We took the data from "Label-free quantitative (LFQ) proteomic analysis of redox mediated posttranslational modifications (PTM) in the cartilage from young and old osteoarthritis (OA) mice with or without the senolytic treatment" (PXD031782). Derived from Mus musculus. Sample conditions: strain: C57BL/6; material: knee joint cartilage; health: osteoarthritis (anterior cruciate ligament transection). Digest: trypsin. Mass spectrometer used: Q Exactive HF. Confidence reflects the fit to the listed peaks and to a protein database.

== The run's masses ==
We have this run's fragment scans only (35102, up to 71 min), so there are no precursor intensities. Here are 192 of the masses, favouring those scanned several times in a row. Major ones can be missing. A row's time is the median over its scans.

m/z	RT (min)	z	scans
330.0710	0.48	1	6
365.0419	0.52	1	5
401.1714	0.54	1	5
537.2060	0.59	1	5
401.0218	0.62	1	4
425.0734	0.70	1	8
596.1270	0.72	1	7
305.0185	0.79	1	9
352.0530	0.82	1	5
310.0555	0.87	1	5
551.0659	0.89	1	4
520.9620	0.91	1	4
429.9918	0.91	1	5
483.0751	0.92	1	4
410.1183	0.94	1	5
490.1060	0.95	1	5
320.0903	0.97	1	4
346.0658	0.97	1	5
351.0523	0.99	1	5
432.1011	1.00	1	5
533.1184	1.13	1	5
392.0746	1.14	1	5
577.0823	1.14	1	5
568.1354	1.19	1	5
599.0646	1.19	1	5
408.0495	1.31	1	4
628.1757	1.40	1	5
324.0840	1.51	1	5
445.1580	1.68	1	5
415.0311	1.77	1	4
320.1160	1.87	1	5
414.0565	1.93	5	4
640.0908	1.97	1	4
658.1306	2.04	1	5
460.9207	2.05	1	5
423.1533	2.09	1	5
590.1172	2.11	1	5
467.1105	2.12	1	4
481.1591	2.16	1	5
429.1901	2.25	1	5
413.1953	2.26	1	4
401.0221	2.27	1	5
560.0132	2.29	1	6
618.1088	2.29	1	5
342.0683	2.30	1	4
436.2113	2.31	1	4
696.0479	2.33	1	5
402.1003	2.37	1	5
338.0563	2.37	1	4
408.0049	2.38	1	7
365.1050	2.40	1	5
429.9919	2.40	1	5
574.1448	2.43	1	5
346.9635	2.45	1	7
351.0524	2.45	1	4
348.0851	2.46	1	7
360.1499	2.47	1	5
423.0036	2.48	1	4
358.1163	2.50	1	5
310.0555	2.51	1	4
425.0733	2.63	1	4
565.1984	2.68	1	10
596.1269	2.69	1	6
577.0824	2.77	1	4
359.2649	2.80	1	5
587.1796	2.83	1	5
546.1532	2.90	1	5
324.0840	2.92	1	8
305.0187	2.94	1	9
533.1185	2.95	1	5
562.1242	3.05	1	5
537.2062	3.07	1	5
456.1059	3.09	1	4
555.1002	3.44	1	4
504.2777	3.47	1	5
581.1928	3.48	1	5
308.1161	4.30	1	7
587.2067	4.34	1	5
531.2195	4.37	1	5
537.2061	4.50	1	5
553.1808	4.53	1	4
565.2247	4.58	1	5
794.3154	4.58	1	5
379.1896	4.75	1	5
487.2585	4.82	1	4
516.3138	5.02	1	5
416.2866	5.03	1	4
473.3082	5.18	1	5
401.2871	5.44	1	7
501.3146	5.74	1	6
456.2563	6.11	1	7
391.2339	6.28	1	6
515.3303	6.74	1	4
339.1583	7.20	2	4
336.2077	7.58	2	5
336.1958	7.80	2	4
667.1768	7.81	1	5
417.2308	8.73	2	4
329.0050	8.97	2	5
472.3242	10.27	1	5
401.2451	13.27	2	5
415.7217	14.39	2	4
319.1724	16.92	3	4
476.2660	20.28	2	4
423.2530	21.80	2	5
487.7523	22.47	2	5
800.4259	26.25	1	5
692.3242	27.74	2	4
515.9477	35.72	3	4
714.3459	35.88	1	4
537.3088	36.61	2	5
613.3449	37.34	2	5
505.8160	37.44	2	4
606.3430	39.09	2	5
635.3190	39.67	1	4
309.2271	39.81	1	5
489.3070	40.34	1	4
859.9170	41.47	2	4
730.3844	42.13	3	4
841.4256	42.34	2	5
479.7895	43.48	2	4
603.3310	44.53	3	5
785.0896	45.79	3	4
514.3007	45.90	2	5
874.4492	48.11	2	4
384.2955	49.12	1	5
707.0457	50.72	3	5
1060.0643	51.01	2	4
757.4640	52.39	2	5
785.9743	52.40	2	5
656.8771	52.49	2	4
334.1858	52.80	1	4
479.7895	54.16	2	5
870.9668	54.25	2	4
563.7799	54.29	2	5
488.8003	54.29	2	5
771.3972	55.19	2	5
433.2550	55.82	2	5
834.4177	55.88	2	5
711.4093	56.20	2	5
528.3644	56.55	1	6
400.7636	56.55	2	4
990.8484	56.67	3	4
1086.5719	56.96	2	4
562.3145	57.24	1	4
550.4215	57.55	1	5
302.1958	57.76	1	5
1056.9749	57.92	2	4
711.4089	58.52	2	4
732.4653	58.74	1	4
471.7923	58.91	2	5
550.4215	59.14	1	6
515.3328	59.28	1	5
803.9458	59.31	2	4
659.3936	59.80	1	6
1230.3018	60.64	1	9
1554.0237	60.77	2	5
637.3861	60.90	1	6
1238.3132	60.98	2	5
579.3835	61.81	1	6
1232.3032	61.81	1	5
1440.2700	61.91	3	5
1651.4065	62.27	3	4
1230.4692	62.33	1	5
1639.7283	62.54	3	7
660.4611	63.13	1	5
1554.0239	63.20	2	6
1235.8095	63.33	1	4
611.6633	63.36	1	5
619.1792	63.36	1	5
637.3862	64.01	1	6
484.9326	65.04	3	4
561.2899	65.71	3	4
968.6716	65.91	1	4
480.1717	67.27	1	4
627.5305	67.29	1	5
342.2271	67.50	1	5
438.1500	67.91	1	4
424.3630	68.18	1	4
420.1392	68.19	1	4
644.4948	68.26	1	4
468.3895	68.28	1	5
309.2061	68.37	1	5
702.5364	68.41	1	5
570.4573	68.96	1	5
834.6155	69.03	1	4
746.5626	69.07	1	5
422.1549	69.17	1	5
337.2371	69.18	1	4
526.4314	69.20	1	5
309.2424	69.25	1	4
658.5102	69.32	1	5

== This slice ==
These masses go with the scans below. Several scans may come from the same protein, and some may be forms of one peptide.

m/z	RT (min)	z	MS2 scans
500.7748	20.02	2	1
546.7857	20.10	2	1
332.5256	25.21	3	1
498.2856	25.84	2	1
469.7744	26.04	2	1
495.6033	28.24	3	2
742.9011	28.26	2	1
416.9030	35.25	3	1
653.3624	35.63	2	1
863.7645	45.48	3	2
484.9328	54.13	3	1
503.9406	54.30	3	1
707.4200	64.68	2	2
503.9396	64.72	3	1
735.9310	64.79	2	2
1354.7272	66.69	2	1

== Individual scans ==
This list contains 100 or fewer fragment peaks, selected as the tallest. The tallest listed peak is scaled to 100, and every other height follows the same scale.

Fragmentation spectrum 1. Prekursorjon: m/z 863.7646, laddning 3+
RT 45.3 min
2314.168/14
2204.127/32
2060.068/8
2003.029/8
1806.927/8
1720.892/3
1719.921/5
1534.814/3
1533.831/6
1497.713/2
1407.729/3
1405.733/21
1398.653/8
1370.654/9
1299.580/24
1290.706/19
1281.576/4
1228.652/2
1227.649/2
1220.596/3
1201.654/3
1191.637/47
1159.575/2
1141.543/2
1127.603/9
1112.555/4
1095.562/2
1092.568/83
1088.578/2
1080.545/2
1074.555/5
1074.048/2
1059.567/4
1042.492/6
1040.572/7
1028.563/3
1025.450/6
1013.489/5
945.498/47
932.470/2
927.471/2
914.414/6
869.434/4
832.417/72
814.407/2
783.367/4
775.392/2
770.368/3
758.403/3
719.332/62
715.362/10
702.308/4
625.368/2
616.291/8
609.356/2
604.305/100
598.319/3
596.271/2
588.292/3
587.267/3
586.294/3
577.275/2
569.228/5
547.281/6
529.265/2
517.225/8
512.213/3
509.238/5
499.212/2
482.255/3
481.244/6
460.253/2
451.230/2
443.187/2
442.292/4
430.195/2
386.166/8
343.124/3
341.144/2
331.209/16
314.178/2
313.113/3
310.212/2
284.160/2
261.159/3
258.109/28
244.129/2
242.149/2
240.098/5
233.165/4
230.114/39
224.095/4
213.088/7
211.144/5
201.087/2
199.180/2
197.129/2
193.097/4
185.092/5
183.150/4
Rank 1: (+57.02)-AEQGSGPVSGEKDVVFLIDGSEGVR
P(correct): 0.70
Interpreted peaks:
331.209 y3
460.253 y4
547.281 y5
604.305 y6
719.332 y7
832.417 y8
945.498 y9
1092.568 y10
1191.637 y11
1290.706 y12
1405.733 y13
1533.831 y14
1806.927 y17
2003.029 y19
2060.068 y20
1074.048 y21(2+)
2204.127 y22
258.109 b2
386.166 b3
443.187 b4
783.367 b8
1299.580 b13
1398.653 b14
1497.713 b15
314.178 y3-NH3
586.294 y6-H2O
702.308 y7-NH3
814.407 y8-H2O
1074.555 y10-H2O
758.403 y14-H2O(2+)
2314.168 y23-H2O
240.098 b2-H2O
512.213 b5-H2O
569.228 b6-H2O
1281.576 b13-H2O
1013.489 b20-NH3(2+)
230.114 a2
1370.654 a14
197.129 internal PV
233.165 internal FL-CO
244.129 internal KD
261.159 internal FL
284.160 internal PVS
430.195 internal GEKD
598.319 internal PVSGEK

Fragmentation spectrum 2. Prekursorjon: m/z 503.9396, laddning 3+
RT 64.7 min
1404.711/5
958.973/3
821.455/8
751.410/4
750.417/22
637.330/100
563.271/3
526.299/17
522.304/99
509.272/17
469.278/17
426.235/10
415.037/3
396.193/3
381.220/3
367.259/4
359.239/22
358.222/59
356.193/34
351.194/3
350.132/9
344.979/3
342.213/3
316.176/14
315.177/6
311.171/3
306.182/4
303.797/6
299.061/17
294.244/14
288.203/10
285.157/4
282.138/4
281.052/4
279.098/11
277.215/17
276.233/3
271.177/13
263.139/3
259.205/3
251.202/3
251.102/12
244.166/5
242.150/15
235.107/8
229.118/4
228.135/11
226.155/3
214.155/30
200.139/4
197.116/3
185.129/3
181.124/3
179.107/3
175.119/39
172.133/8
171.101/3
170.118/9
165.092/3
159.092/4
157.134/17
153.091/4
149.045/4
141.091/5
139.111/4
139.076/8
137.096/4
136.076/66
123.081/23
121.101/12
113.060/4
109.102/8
Rank 1: (+57.02)-ALNLGYALDYALR
P(correct): 0.75
Interpreted peaks:
175.119 y1
288.203 y2
359.239 y3
522.304 y4
637.330 y5
750.417 y6
821.455 y7
242.150 b2
356.193 b3
469.278 b4
526.299 b5
271.177 y2-NH3
342.213 y3-NH3
509.272 b5-NH3
214.155 a2
157.134 internal AL-CO
185.129 internal AL
200.139 internal LN-CO
228.135 internal LN
229.118 internal LD
235.107 internal YA
251.102 internal DY-CO
279.098 internal DY
285.157 internal NLG
136.076 Imm-Y

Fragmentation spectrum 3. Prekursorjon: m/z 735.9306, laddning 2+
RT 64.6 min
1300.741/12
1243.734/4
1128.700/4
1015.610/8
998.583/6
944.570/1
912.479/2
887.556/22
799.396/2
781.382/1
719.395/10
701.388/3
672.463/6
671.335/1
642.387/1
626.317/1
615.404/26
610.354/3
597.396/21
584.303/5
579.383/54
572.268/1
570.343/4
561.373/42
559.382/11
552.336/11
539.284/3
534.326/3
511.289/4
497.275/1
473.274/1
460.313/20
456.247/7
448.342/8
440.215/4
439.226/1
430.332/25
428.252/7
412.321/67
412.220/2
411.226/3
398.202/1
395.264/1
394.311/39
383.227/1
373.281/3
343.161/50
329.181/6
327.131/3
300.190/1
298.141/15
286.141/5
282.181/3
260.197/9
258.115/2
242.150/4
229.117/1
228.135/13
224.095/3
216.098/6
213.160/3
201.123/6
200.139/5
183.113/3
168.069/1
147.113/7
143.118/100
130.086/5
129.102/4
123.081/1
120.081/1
Rank 1: (+57.02)-IGDLQSQIVSLLK
P(correct): 0.90
Interpreted peaks:
147.113 y1
260.197 y2
373.281 y3
460.313 y4
559.382 y5
672.463 y6
887.556 y8
1015.610 y9
1128.700 y10
1243.734 y11
1300.741 y12
228.135 b2
343.161 b3
456.247 b4
584.303 b5
671.335 b6
799.396 b7
912.479 b8
129.102 y1-H2O
130.086 y1-NH3
998.583 y9-NH3
781.382 b7-H2O
143.118 a1
200.139 a2
428.252 a4
183.113 internal SL-H2O
201.123 internal SL
213.160 internal IV
216.098 internal QS
229.117 internal DL
242.150 internal LQ
282.181 internal IVS-H2O
286.141 internal GDL
300.190 internal IVS
329.181 internal LQS

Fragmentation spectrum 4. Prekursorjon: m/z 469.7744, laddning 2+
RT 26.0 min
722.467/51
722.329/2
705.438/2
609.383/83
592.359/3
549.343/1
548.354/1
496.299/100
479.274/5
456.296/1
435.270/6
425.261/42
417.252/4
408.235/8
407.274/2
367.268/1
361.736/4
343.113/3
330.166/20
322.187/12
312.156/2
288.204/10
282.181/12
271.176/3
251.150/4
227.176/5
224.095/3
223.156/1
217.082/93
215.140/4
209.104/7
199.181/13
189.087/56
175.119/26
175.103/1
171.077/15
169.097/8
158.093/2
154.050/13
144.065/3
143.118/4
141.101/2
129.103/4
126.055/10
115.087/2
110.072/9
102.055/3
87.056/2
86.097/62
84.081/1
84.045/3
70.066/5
Rank 1: SELLAHLR
P(correct): 0.99
Interpreted peaks:
175.119 y1
288.204 y2
425.261 y3
496.299 y4
609.383 y5
722.467 y6
361.736 y6(2+)
217.082 b2
330.166 b3
158.093 y1-NH3
271.176 y2-NH3
408.235 y3-NH3
479.274 y4-NH3
592.359 y5-NH3
705.438 y6-NH3
417.252 y7-H2O(2+)
312.156 b3-H2O
189.087 a2
199.181 internal LL-CO
209.104 internal AH
223.156 internal HL-CO
227.176 internal LL
251.150 internal HL
322.187 internal LAH
435.270 internal LLAH
84.045 Imm-E-H2O
86.097 Imm-L/I
102.055 Imm-E
110.072 Imm-H

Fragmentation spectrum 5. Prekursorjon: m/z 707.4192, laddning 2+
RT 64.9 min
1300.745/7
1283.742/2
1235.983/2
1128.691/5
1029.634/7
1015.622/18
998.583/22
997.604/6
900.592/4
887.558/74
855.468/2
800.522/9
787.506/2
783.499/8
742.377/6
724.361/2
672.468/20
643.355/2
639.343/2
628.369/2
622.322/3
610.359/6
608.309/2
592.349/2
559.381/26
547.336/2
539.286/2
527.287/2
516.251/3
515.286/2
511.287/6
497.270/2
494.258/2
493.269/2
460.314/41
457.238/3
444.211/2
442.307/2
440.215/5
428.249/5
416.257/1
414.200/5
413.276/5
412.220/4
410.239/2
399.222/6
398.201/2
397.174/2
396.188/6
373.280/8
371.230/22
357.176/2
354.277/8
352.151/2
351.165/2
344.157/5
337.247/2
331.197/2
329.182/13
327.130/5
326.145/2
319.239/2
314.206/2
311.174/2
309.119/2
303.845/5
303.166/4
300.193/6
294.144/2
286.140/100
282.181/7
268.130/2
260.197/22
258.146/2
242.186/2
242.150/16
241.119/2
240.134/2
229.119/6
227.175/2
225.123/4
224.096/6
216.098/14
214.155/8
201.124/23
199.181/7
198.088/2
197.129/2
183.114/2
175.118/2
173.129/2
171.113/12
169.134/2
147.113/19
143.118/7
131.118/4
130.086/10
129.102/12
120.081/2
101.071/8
Relative to scan 3, the neutral mass is about 57.02 Da lighter. Recurring here: scan 3's y3, y4, y5, y6, y8, y9, y10 and y12. Shifted by that mass: scan 3's b2 to 171.113, b3 to 286.140, b4 to 399.222, b5 to 527.287, b7 to 742.377.
Rank 1: IGDLQSQIVSLLK
P(correct): 0.99
Interpreted peaks:
147.113 y1
260.197 y2
373.280 y3
460.314 y4
559.381 y5
672.468 y6
800.522 y7
887.558 y8
1015.622 y9
1128.691 y10
1300.745 y12
171.113 b2
286.140 b3
399.222 b4
527.287 b5
742.377 b7
855.468 b8
129.102 y1-H2O
130.086 y1-NH3
242.186 y2-H2O
442.307 y4-H2O
783.499 y7-NH3
997.604 y9-H2O
998.583 y9-NH3
1283.742 y12-NH3
268.130 b3-H2O
724.361 b7-H2O
143.118 a2
258.146 a3
371.230 a4
173.129 internal SL-CO
183.114 internal SL-H2O
198.088 internal QS-H2O
199.181 internal LL-CO
201.124 internal SL
214.155 internal LQ-CO
216.098 internal QS
227.175 internal LL
229.119 internal DL
242.150 internal LQ
282.181 internal IVS-H2O
300.193 internal IVS
311.174 internal LQS-H2O
314.206 internal SLL
326.145 internal QSQ-H2O
329.182 internal LQS
344.157 internal QSQ
357.176 internal DLQ
413.276 internal IVSL
414.200 internal GDLQ
428.249 internal SQIV
444.211 internal DLQS
457.238 internal LQSQ
101.071 Imm-Q

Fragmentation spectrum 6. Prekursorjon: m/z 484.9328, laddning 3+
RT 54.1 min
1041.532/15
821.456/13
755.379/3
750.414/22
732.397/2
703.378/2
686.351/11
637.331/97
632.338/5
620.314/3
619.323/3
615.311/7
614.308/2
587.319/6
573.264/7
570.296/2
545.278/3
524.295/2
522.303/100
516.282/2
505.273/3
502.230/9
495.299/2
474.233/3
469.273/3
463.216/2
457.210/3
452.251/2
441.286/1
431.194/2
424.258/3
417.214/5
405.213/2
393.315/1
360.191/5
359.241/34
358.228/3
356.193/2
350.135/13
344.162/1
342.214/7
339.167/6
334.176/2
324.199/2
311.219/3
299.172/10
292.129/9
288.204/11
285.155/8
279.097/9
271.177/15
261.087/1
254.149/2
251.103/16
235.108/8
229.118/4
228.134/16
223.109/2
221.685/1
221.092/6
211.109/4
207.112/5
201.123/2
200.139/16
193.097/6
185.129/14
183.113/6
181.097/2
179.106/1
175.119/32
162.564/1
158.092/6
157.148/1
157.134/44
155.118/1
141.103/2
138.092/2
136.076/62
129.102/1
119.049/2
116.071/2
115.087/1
Rank 1: ALNLGYALDYALR
P(correct): 0.99
Interpreted peaks:
175.119 y1
288.204 y2
359.241 y3
522.303 y4
637.331 y5
750.414 y6
821.456 y7
1041.532 y9
185.129 b2
299.172 b3
469.273 b5
632.338 b6
703.378 b7
158.092 y1-NH3
342.214 y3-NH3
505.273 y4-NH3
619.323 y5-H2O
732.397 y6-H2O
452.251 b5-NH3
615.311 b6-NH3
686.351 b7-NH3
157.134 a2
271.177 a3
441.286 a5
193.097 internal GY-CO
200.139 internal LN-CO
201.123 internal LD-CO
207.112 internal YA-CO
221.092 internal GY
228.134 internal LN
229.118 internal LD
235.108 internal YA
251.103 internal DY-CO
279.097 internal DY
285.155 internal NLG
292.129 internal GYA
334.176 internal LGY
350.135 internal DYA
405.213 internal LGYA
463.216 internal YALD
136.076 Imm-Y

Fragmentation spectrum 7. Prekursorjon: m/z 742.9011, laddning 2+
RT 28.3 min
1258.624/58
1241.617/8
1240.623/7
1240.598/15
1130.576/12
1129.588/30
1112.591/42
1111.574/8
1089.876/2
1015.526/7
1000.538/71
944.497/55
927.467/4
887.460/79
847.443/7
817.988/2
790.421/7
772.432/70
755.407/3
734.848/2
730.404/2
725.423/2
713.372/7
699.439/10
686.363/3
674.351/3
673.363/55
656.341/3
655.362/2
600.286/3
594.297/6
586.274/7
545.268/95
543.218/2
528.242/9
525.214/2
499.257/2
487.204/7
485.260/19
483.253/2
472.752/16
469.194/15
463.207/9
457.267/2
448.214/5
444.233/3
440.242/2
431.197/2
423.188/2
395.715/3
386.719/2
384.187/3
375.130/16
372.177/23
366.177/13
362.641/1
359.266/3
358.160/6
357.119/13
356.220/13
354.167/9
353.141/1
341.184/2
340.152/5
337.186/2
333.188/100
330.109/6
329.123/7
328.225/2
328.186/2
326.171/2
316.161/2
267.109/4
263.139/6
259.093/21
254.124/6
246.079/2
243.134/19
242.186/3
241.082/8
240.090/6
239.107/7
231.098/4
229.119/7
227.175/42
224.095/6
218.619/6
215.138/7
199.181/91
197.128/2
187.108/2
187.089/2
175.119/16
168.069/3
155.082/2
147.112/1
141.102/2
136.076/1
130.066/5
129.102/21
Rank 1: IIEELDVKPDGTR
P(correct): 0.99
Interpreted peaks:
175.119 y1
333.188 y3
448.214 y4
545.268 y5
673.363 y6
337.186 y6(2+)
772.432 y7
386.719 y7(2+)
887.460 y8
444.233 y8(2+)
1000.538 y9
1129.588 y10
1258.624 y11
686.363 y12(2+)
227.175 b2
356.220 b3
485.260 b4
713.372 b6
316.161 y3-NH3
528.242 y5-NH3
656.341 y6-NH3
755.407 y7-NH3
1111.574 y10-H2O
1240.623 y11-H2O
199.181 a2
328.225 a3
457.267 a4
215.138 internal IE-CO
229.119 internal LD
231.098 internal EE-CO
241.082 internal EE-H2O
243.134 internal IE
259.093 internal EE
328.186 internal LDV
340.152 internal ELD-H2O
341.184 internal KPD
354.167 internal IEE-H2O
358.160 internal ELD
372.177 internal IEE
487.204 internal EELD
1241.617 y11-H2O+i

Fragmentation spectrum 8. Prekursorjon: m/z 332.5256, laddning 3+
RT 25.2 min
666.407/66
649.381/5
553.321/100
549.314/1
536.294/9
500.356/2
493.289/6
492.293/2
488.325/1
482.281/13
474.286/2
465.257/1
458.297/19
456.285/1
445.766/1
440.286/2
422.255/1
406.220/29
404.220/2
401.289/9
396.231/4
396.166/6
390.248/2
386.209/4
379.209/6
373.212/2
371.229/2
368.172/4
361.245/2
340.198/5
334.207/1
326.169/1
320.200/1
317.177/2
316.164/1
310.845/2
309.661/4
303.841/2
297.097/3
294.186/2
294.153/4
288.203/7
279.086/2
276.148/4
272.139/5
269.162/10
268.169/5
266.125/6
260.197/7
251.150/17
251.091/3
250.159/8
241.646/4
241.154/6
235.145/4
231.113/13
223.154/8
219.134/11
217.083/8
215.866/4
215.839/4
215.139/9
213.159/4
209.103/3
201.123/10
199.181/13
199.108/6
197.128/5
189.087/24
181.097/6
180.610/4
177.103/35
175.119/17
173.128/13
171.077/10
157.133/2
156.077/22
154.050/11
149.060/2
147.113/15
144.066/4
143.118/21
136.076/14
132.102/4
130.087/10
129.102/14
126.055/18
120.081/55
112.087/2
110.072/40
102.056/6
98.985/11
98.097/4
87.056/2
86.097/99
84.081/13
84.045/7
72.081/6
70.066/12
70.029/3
Compared with scan 4, the neutral mass is about 57.02 Da heavier. Recurring here: scan 4's b2, y1 and y2. Shifted by that mass, divided by the ion's charge: scan 4's y3 to 482.281, y4 to 553.321, y5 to 666.407, y6(2+) to 390.248.
Rank 1: SELLAH(+57.02)LR
P(correct): 0.90
Interpreted peaks:
175.119 y1
288.203 y2
482.281 y3
241.646 y3(2+)
553.321 y4
666.407 y5
390.248 y6(2+)
217.083 b2
465.257 y3-NH3
536.294 y4-NH3
649.381 y5-NH3
445.766 y7-H2O(2+)
189.087 a2
379.209 internal LAH(+57.02)
492.293 internal LLAH(+57.02)
84.045 Imm-E-H2O
86.097 Imm-L/I
102.056 Imm-E
110.072 Imm-H
112.087 Imm-R-NH3

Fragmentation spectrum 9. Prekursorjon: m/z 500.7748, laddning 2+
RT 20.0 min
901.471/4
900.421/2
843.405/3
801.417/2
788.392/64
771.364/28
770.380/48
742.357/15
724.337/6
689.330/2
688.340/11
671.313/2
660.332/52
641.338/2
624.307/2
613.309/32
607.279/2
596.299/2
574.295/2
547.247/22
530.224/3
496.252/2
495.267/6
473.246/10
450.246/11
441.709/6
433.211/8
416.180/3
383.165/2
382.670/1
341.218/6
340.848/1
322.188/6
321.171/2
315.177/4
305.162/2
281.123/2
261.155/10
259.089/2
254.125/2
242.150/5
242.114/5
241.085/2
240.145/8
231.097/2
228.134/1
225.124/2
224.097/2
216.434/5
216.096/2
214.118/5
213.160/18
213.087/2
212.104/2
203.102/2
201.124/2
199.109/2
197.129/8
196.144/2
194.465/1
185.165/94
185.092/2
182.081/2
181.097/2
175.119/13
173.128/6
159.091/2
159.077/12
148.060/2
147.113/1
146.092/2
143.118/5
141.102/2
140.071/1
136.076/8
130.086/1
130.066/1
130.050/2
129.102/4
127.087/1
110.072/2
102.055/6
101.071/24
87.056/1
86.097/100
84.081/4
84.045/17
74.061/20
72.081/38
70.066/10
Rank 1: VIQLNREE
P(correct): 0.99
Interpreted peaks:
148.060 y1
433.211 y3
547.247 y4
660.332 y5
788.392 y6
901.471 y7
213.160 b2
341.218 b3
130.050 y1-H2O
259.089 y2-H2O
416.180 y3-NH3
530.224 y4-NH3
770.380 y6-H2O
771.364 y6-NH3
185.165 a2
228.134 internal LN
242.150 internal IQ
72.081 Imm-V
84.045 Imm-E-H2O
86.097 Imm-L/I
87.056 Imm-N
101.071 Imm-Q
102.055 Imm-E

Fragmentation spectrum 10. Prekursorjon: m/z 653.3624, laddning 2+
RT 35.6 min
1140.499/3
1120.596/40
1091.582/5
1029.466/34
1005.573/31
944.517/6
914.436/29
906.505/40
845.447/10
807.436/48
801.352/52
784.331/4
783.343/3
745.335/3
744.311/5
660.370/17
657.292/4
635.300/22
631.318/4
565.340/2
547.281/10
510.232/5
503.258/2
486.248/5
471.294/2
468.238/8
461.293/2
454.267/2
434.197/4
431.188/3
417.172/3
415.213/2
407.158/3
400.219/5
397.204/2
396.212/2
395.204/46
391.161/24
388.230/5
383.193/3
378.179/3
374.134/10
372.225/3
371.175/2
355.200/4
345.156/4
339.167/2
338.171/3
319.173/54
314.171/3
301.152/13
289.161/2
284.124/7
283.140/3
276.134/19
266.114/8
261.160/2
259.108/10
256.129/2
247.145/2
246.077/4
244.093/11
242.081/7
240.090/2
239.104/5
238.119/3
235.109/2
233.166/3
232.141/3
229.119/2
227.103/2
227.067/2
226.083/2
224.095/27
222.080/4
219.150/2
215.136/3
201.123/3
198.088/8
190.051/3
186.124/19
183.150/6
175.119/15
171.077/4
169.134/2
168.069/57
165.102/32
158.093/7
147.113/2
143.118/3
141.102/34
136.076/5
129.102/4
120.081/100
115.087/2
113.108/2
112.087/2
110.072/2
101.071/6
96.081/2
Rank 1: (+57.02)-KDVVFLIDGSR
P(correct): 0.85
Interpreted peaks:
175.119 y1
319.173 y3
434.197 y4
547.281 y5
660.370 y6
807.436 y7
906.505 y8
1005.573 y9
1120.596 y10
186.124 b1
301.152 b2
400.219 b3
158.093 y1-NH3
417.172 y4-NH3
283.140 b2-H2O
284.124 b2-NH3
383.193 b3-NH3
372.225 a3
201.123 internal ID-CO
219.150 internal VF-CO
229.119 internal ID
233.166 internal FL-CO
247.145 internal VF
261.160 internal FL
314.171 internal DVV
112.087 Imm-R-NH3
120.081 Imm-F

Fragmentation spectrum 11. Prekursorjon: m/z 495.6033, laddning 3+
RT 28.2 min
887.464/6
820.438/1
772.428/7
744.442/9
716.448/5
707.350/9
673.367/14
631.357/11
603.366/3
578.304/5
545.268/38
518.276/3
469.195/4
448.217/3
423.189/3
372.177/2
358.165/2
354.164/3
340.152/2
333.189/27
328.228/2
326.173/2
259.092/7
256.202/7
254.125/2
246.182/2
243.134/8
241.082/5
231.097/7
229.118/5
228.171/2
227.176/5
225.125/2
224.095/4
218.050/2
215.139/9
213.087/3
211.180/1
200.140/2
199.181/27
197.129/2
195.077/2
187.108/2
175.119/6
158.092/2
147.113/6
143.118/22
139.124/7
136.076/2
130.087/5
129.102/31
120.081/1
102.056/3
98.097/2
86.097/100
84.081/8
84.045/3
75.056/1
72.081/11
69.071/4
Same neutral mass as scan 7, in a different charge state and at about the same time. Shared peaks include scan 7's b2, y1, y3, y4, y5, y6, y7 and y8.
Rank 1: IIEELDVKPDGTR
P(correct): 0.99
Interpreted peaks:
175.119 y1
333.189 y3
448.217 y4
545.268 y5
673.367 y6
772.428 y7
887.464 y8
227.176 b2
158.092 y1-NH3
199.181 a2
213.087 internal PD
215.139 internal IE-CO
225.125 internal IE-H2O
228.171 internal VK
229.118 internal LD
231.097 internal EE-CO
241.082 internal EE-H2O
243.134 internal IE
259.092 internal EE
354.164 internal IEE-H2O
372.177 internal IEE
72.081 Imm-V
84.045 Imm-E-H2O
84.081 Imm-K-NH3
86.097 Imm-L/I
102.056 Imm-E

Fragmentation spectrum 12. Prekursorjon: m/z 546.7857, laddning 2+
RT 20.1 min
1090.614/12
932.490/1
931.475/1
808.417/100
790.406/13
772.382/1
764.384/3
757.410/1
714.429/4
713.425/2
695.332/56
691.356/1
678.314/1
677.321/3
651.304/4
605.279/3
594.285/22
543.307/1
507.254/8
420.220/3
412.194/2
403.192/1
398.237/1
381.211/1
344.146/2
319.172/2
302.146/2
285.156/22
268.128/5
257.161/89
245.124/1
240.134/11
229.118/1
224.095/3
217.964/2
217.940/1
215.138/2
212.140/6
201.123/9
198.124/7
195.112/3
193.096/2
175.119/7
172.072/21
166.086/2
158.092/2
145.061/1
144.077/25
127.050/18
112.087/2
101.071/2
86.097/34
Rank 1: (+57.02)-NILTSSTGSR
P(correct): 0.85
Interpreted peaks:
175.119 y1
319.172 y3
420.220 y4
507.254 y5
594.285 y6
695.332 y7
808.417 y8
172.072 b1
285.156 b2
398.237 b3
158.092 y1-NH3
245.124 y2-NH3
302.146 y3-NH3
403.192 y4-NH3
677.321 y7-H2O
790.406 y8-H2O
268.128 b2-NH3
381.211 b3-NH3
144.077 a1
257.161 a2
127.050 internal GS-H2O
145.061 internal GS
215.138 internal LT
86.097 Imm-L/I
112.087 Imm-R-NH3

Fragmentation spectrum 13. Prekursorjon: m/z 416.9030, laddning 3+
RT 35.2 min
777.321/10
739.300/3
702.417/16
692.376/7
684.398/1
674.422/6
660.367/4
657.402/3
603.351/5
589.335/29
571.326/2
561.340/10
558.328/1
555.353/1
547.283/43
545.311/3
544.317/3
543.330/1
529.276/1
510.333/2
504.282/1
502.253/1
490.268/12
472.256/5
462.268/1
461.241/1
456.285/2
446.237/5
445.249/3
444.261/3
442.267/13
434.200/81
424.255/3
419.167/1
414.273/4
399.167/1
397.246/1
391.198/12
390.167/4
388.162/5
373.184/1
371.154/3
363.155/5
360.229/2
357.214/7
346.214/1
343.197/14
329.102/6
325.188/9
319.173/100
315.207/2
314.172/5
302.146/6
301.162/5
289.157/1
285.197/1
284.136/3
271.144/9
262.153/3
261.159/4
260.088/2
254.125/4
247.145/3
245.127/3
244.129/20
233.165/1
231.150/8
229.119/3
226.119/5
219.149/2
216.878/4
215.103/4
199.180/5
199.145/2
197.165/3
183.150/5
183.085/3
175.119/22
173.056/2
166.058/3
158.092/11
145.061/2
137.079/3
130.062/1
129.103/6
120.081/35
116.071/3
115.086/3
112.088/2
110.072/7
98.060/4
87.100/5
Compared with scan 10, this peptide measures about 57.02 Da lighter. Shared peaks include scan 10's y1, y3, y4, y5 and y6. Shifted by that mass: scan 10's b2 to 244.129, b3 to 343.197.
Rank 1: KDVVFLIDGSR
P(correct): 0.99
Interpreted peaks:
175.119 y1
262.153 y2
319.173 y3
434.200 y4
547.283 y5
660.367 y6
244.129 b2
343.197 b3
442.267 b4
589.335 b5
702.417 b6
158.092 y1-NH3
245.127 y2-NH3
301.162 y3-H2O
302.146 y3-NH3
529.276 y5-H2O
226.119 b2-H2O
325.188 b3-H2O
424.255 b4-H2O
571.326 b5-H2O
315.207 a3
414.273 a4
561.340 a5
674.422 a6
145.061 internal GS
173.056 internal DG
199.145 internal VV
215.103 internal DV
219.149 internal VF-CO
229.119 internal ID
233.165 internal FL-CO
247.145 internal VF
260.088 internal DGS
261.159 internal FL
314.172 internal DVV
346.214 internal VVF
360.229 internal VFL
461.241 internal DVVF
112.088 Imm-R-NH3
120.081 Imm-F

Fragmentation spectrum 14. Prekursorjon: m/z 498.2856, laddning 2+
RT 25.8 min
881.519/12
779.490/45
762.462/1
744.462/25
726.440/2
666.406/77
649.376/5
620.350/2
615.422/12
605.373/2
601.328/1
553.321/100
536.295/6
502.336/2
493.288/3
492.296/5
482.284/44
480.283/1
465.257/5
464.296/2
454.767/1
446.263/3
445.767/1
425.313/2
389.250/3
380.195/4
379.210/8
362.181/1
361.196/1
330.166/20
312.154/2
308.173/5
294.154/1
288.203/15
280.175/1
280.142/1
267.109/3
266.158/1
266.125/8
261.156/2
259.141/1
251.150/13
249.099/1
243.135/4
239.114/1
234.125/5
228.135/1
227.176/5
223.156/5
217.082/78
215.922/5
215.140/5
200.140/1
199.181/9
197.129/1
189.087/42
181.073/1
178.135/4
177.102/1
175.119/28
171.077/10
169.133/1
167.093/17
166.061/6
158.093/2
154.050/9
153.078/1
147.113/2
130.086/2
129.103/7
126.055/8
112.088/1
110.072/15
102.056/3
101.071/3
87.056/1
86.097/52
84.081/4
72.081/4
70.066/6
The same neutral mass as scan 8, at another charge. Recurring here: that scan's b2, y1, y2, y3, y4 and y5.
Rank 1: SELLAH(+57.02)LR
P(correct): 0.90
Interpreted peaks:
175.119 y1
288.203 y2
482.284 y3
553.321 y4
666.406 y5
779.490 y6
454.767 y7(2+)
217.082 b2
330.166 b3
158.093 y1-NH3
465.257 y3-NH3
536.295 y4-NH3
649.376 y5-NH3
762.462 y6-NH3
445.767 y7-H2O(2+)
312.154 b3-H2O
189.087 a2
199.181 internal LL-CO
215.140 internal EL-CO
227.176 internal LL
243.135 internal EL
266.125 internal AH(+57.02)
280.175 internal H(+57.02)L-CO
308.173 internal H(+57.02)L
379.210 internal LAH(+57.02)
492.296 internal LLAH(+57.02)
86.097 Imm-L/I
102.056 Imm-E
110.072 Imm-H
112.088 Imm-R-NH3

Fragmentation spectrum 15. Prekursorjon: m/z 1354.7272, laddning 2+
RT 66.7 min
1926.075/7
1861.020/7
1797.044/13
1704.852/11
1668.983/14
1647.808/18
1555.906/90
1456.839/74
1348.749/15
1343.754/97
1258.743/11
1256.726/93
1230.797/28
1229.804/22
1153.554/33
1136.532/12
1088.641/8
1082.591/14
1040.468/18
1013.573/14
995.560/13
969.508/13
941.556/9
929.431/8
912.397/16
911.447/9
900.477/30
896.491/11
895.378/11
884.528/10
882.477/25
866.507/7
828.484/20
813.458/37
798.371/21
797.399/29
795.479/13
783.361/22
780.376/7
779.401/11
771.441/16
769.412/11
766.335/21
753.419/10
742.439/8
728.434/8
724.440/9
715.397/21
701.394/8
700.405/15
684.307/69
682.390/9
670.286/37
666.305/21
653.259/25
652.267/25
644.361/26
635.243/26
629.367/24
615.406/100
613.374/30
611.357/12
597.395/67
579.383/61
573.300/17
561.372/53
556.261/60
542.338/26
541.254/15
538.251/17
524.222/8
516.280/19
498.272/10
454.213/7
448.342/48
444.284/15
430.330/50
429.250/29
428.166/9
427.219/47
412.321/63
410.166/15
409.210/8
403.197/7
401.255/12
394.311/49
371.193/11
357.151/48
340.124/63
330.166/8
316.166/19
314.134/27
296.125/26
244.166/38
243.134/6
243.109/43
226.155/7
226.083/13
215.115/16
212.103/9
Rank 1: (+57.02)-NANPSELEQIVLSPAFILAAESLPK
P(correct): 0.45
Interpreted peaks:
244.166 y2
444.284 y4
644.361 y6
715.397 y7
828.484 y8
941.556 y9
1088.641 y10
1256.726 y12
1343.754 y13
1456.839 y14
1555.906 y15
1668.983 y16
1797.044 y17
1926.075 y18
243.109 b2
357.151 b3
454.213 b4
670.286 b6
783.361 b7
912.397 b8
1040.468 b9
1153.554 b10
226.155 y2-H2O
226.083 b2-NH3
340.124 b3-NH3
652.267 b6-H2O
653.259 b6-NH3
766.335 b7-NH3
895.378 b8-NH3
1136.532 b10-NH3
215.115 a2
296.125 internal PSE-H2O
314.134 internal PSE
316.166 internal PAF
330.166 internal SEL
371.193 internal LEQ
403.197 internal SPAF
427.219 internal PSEL
429.250 internal PAFI
556.261 internal PSELE
613.374 internal PAFILA

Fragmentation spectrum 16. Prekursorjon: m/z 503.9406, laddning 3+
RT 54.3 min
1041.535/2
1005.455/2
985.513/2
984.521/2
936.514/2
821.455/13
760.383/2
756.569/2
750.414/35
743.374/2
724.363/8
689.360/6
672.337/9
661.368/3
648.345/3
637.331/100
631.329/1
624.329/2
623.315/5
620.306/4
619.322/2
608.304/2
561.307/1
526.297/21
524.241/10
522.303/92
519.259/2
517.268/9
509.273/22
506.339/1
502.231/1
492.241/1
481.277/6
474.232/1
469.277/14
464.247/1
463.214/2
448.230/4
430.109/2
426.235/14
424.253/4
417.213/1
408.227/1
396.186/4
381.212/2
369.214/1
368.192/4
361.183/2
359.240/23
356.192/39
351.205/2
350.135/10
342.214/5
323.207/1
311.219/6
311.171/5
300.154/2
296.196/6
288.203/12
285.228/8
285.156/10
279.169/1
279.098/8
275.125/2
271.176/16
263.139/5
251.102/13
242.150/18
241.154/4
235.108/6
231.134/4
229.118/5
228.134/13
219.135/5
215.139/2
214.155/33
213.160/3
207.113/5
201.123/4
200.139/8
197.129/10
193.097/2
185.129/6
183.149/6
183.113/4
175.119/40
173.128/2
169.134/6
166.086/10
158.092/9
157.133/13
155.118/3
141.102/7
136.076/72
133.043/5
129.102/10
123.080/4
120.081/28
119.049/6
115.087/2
Against scan 6, this peptide measures about 57.02 Da heavier. The peaks in common include scan 6's y1, y2, y3, y4, y5, y6, y7 and y9. Shifted by that mass: scan 6's b2 to 242.150, b3 to 356.192, b5 to 526.297, b6 to 689.360.
Rank 1: (+57.02)-ALNLGYALDYALR
P(correct): 0.75
Interpreted peaks:
175.119 y1
288.203 y2
359.240 y3
522.303 y4
637.331 y5
750.414 y6
821.455 y7
984.521 y8
1041.535 y9
242.150 b2
356.192 b3
469.277 b4
526.297 b5
689.360 b6
158.092 y1-NH3
271.176 y2-NH3
342.214 y3-NH3
619.322 y5-H2O
620.306 y5-NH3
509.273 b5-NH3
672.337 b6-NH3
743.374 b7-NH3
214.155 a2
661.368 a6
157.133 internal AL-CO
185.129 internal AL
200.139 internal LN-CO
201.123 internal LD-CO
207.113 internal YA-CO
228.134 internal LN
229.118 internal LD
235.108 internal YA
251.102 internal DY-CO
279.098 internal DY
285.156 internal NLG
300.154 internal ALD
350.135 internal DYA
136.076 Imm-Y

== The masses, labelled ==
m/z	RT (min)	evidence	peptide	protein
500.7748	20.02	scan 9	VIQLNREE	Col6a3
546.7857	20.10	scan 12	(+57.02)-NILTSSTGSR	Col6a3
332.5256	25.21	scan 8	SELLAH(+57.02)LR	Col6a3
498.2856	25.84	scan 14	SELLAH(+57.02)LR	Col6a3
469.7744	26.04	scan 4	SELLAHLR	Col6a3
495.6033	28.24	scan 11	IIEELDVKPDGTR	Col6a3
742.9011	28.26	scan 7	IIEELDVKPDGTR	Col6a3
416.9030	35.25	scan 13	KDVVFLIDGSR	Col6a3
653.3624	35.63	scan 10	(+57.02)-KDVVFLIDGSR	Col6a3
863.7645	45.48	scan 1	(+57.02)-AEQGSGPVSGEKDVVFLIDGSEGVR (uncertain)	Col6a3, if the peptide is right
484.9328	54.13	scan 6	ALNLGYALDYALR	Col6a3
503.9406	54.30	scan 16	(+57.02)-ALNLGYALDYALR (uncertain)	Col6a3, if the peptide is right
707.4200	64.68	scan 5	IGDLQSQIVSLLK	Col6a3
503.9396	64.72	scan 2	(+57.02)-ALNLGYALDYALR (uncertain)	Col6a3, if the peptide is right
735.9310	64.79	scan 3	(+57.02)-IGDLQSQIVSLLK	Col6a3
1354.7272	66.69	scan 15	(+57.02)-NANPSELEQIVLSPAFILAAESLPK (only a guess)	Col6a3, if the peptide is right

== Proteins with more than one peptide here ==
- Scans 3, 4, 5, 6, 7, 8, 9, 10, 11, 12, 13 and 14: 7 peptides of Collagen alpha-3(VI) chain (Col6a3, E9PWQ3). These scans cover residues 699-706, 861-873, 912-924, 1001-1013, 1115-1124, 1202-1209 and 1229-1239 of its 3284 residues. Scans 1, 2, 15 and 16 may belong here too.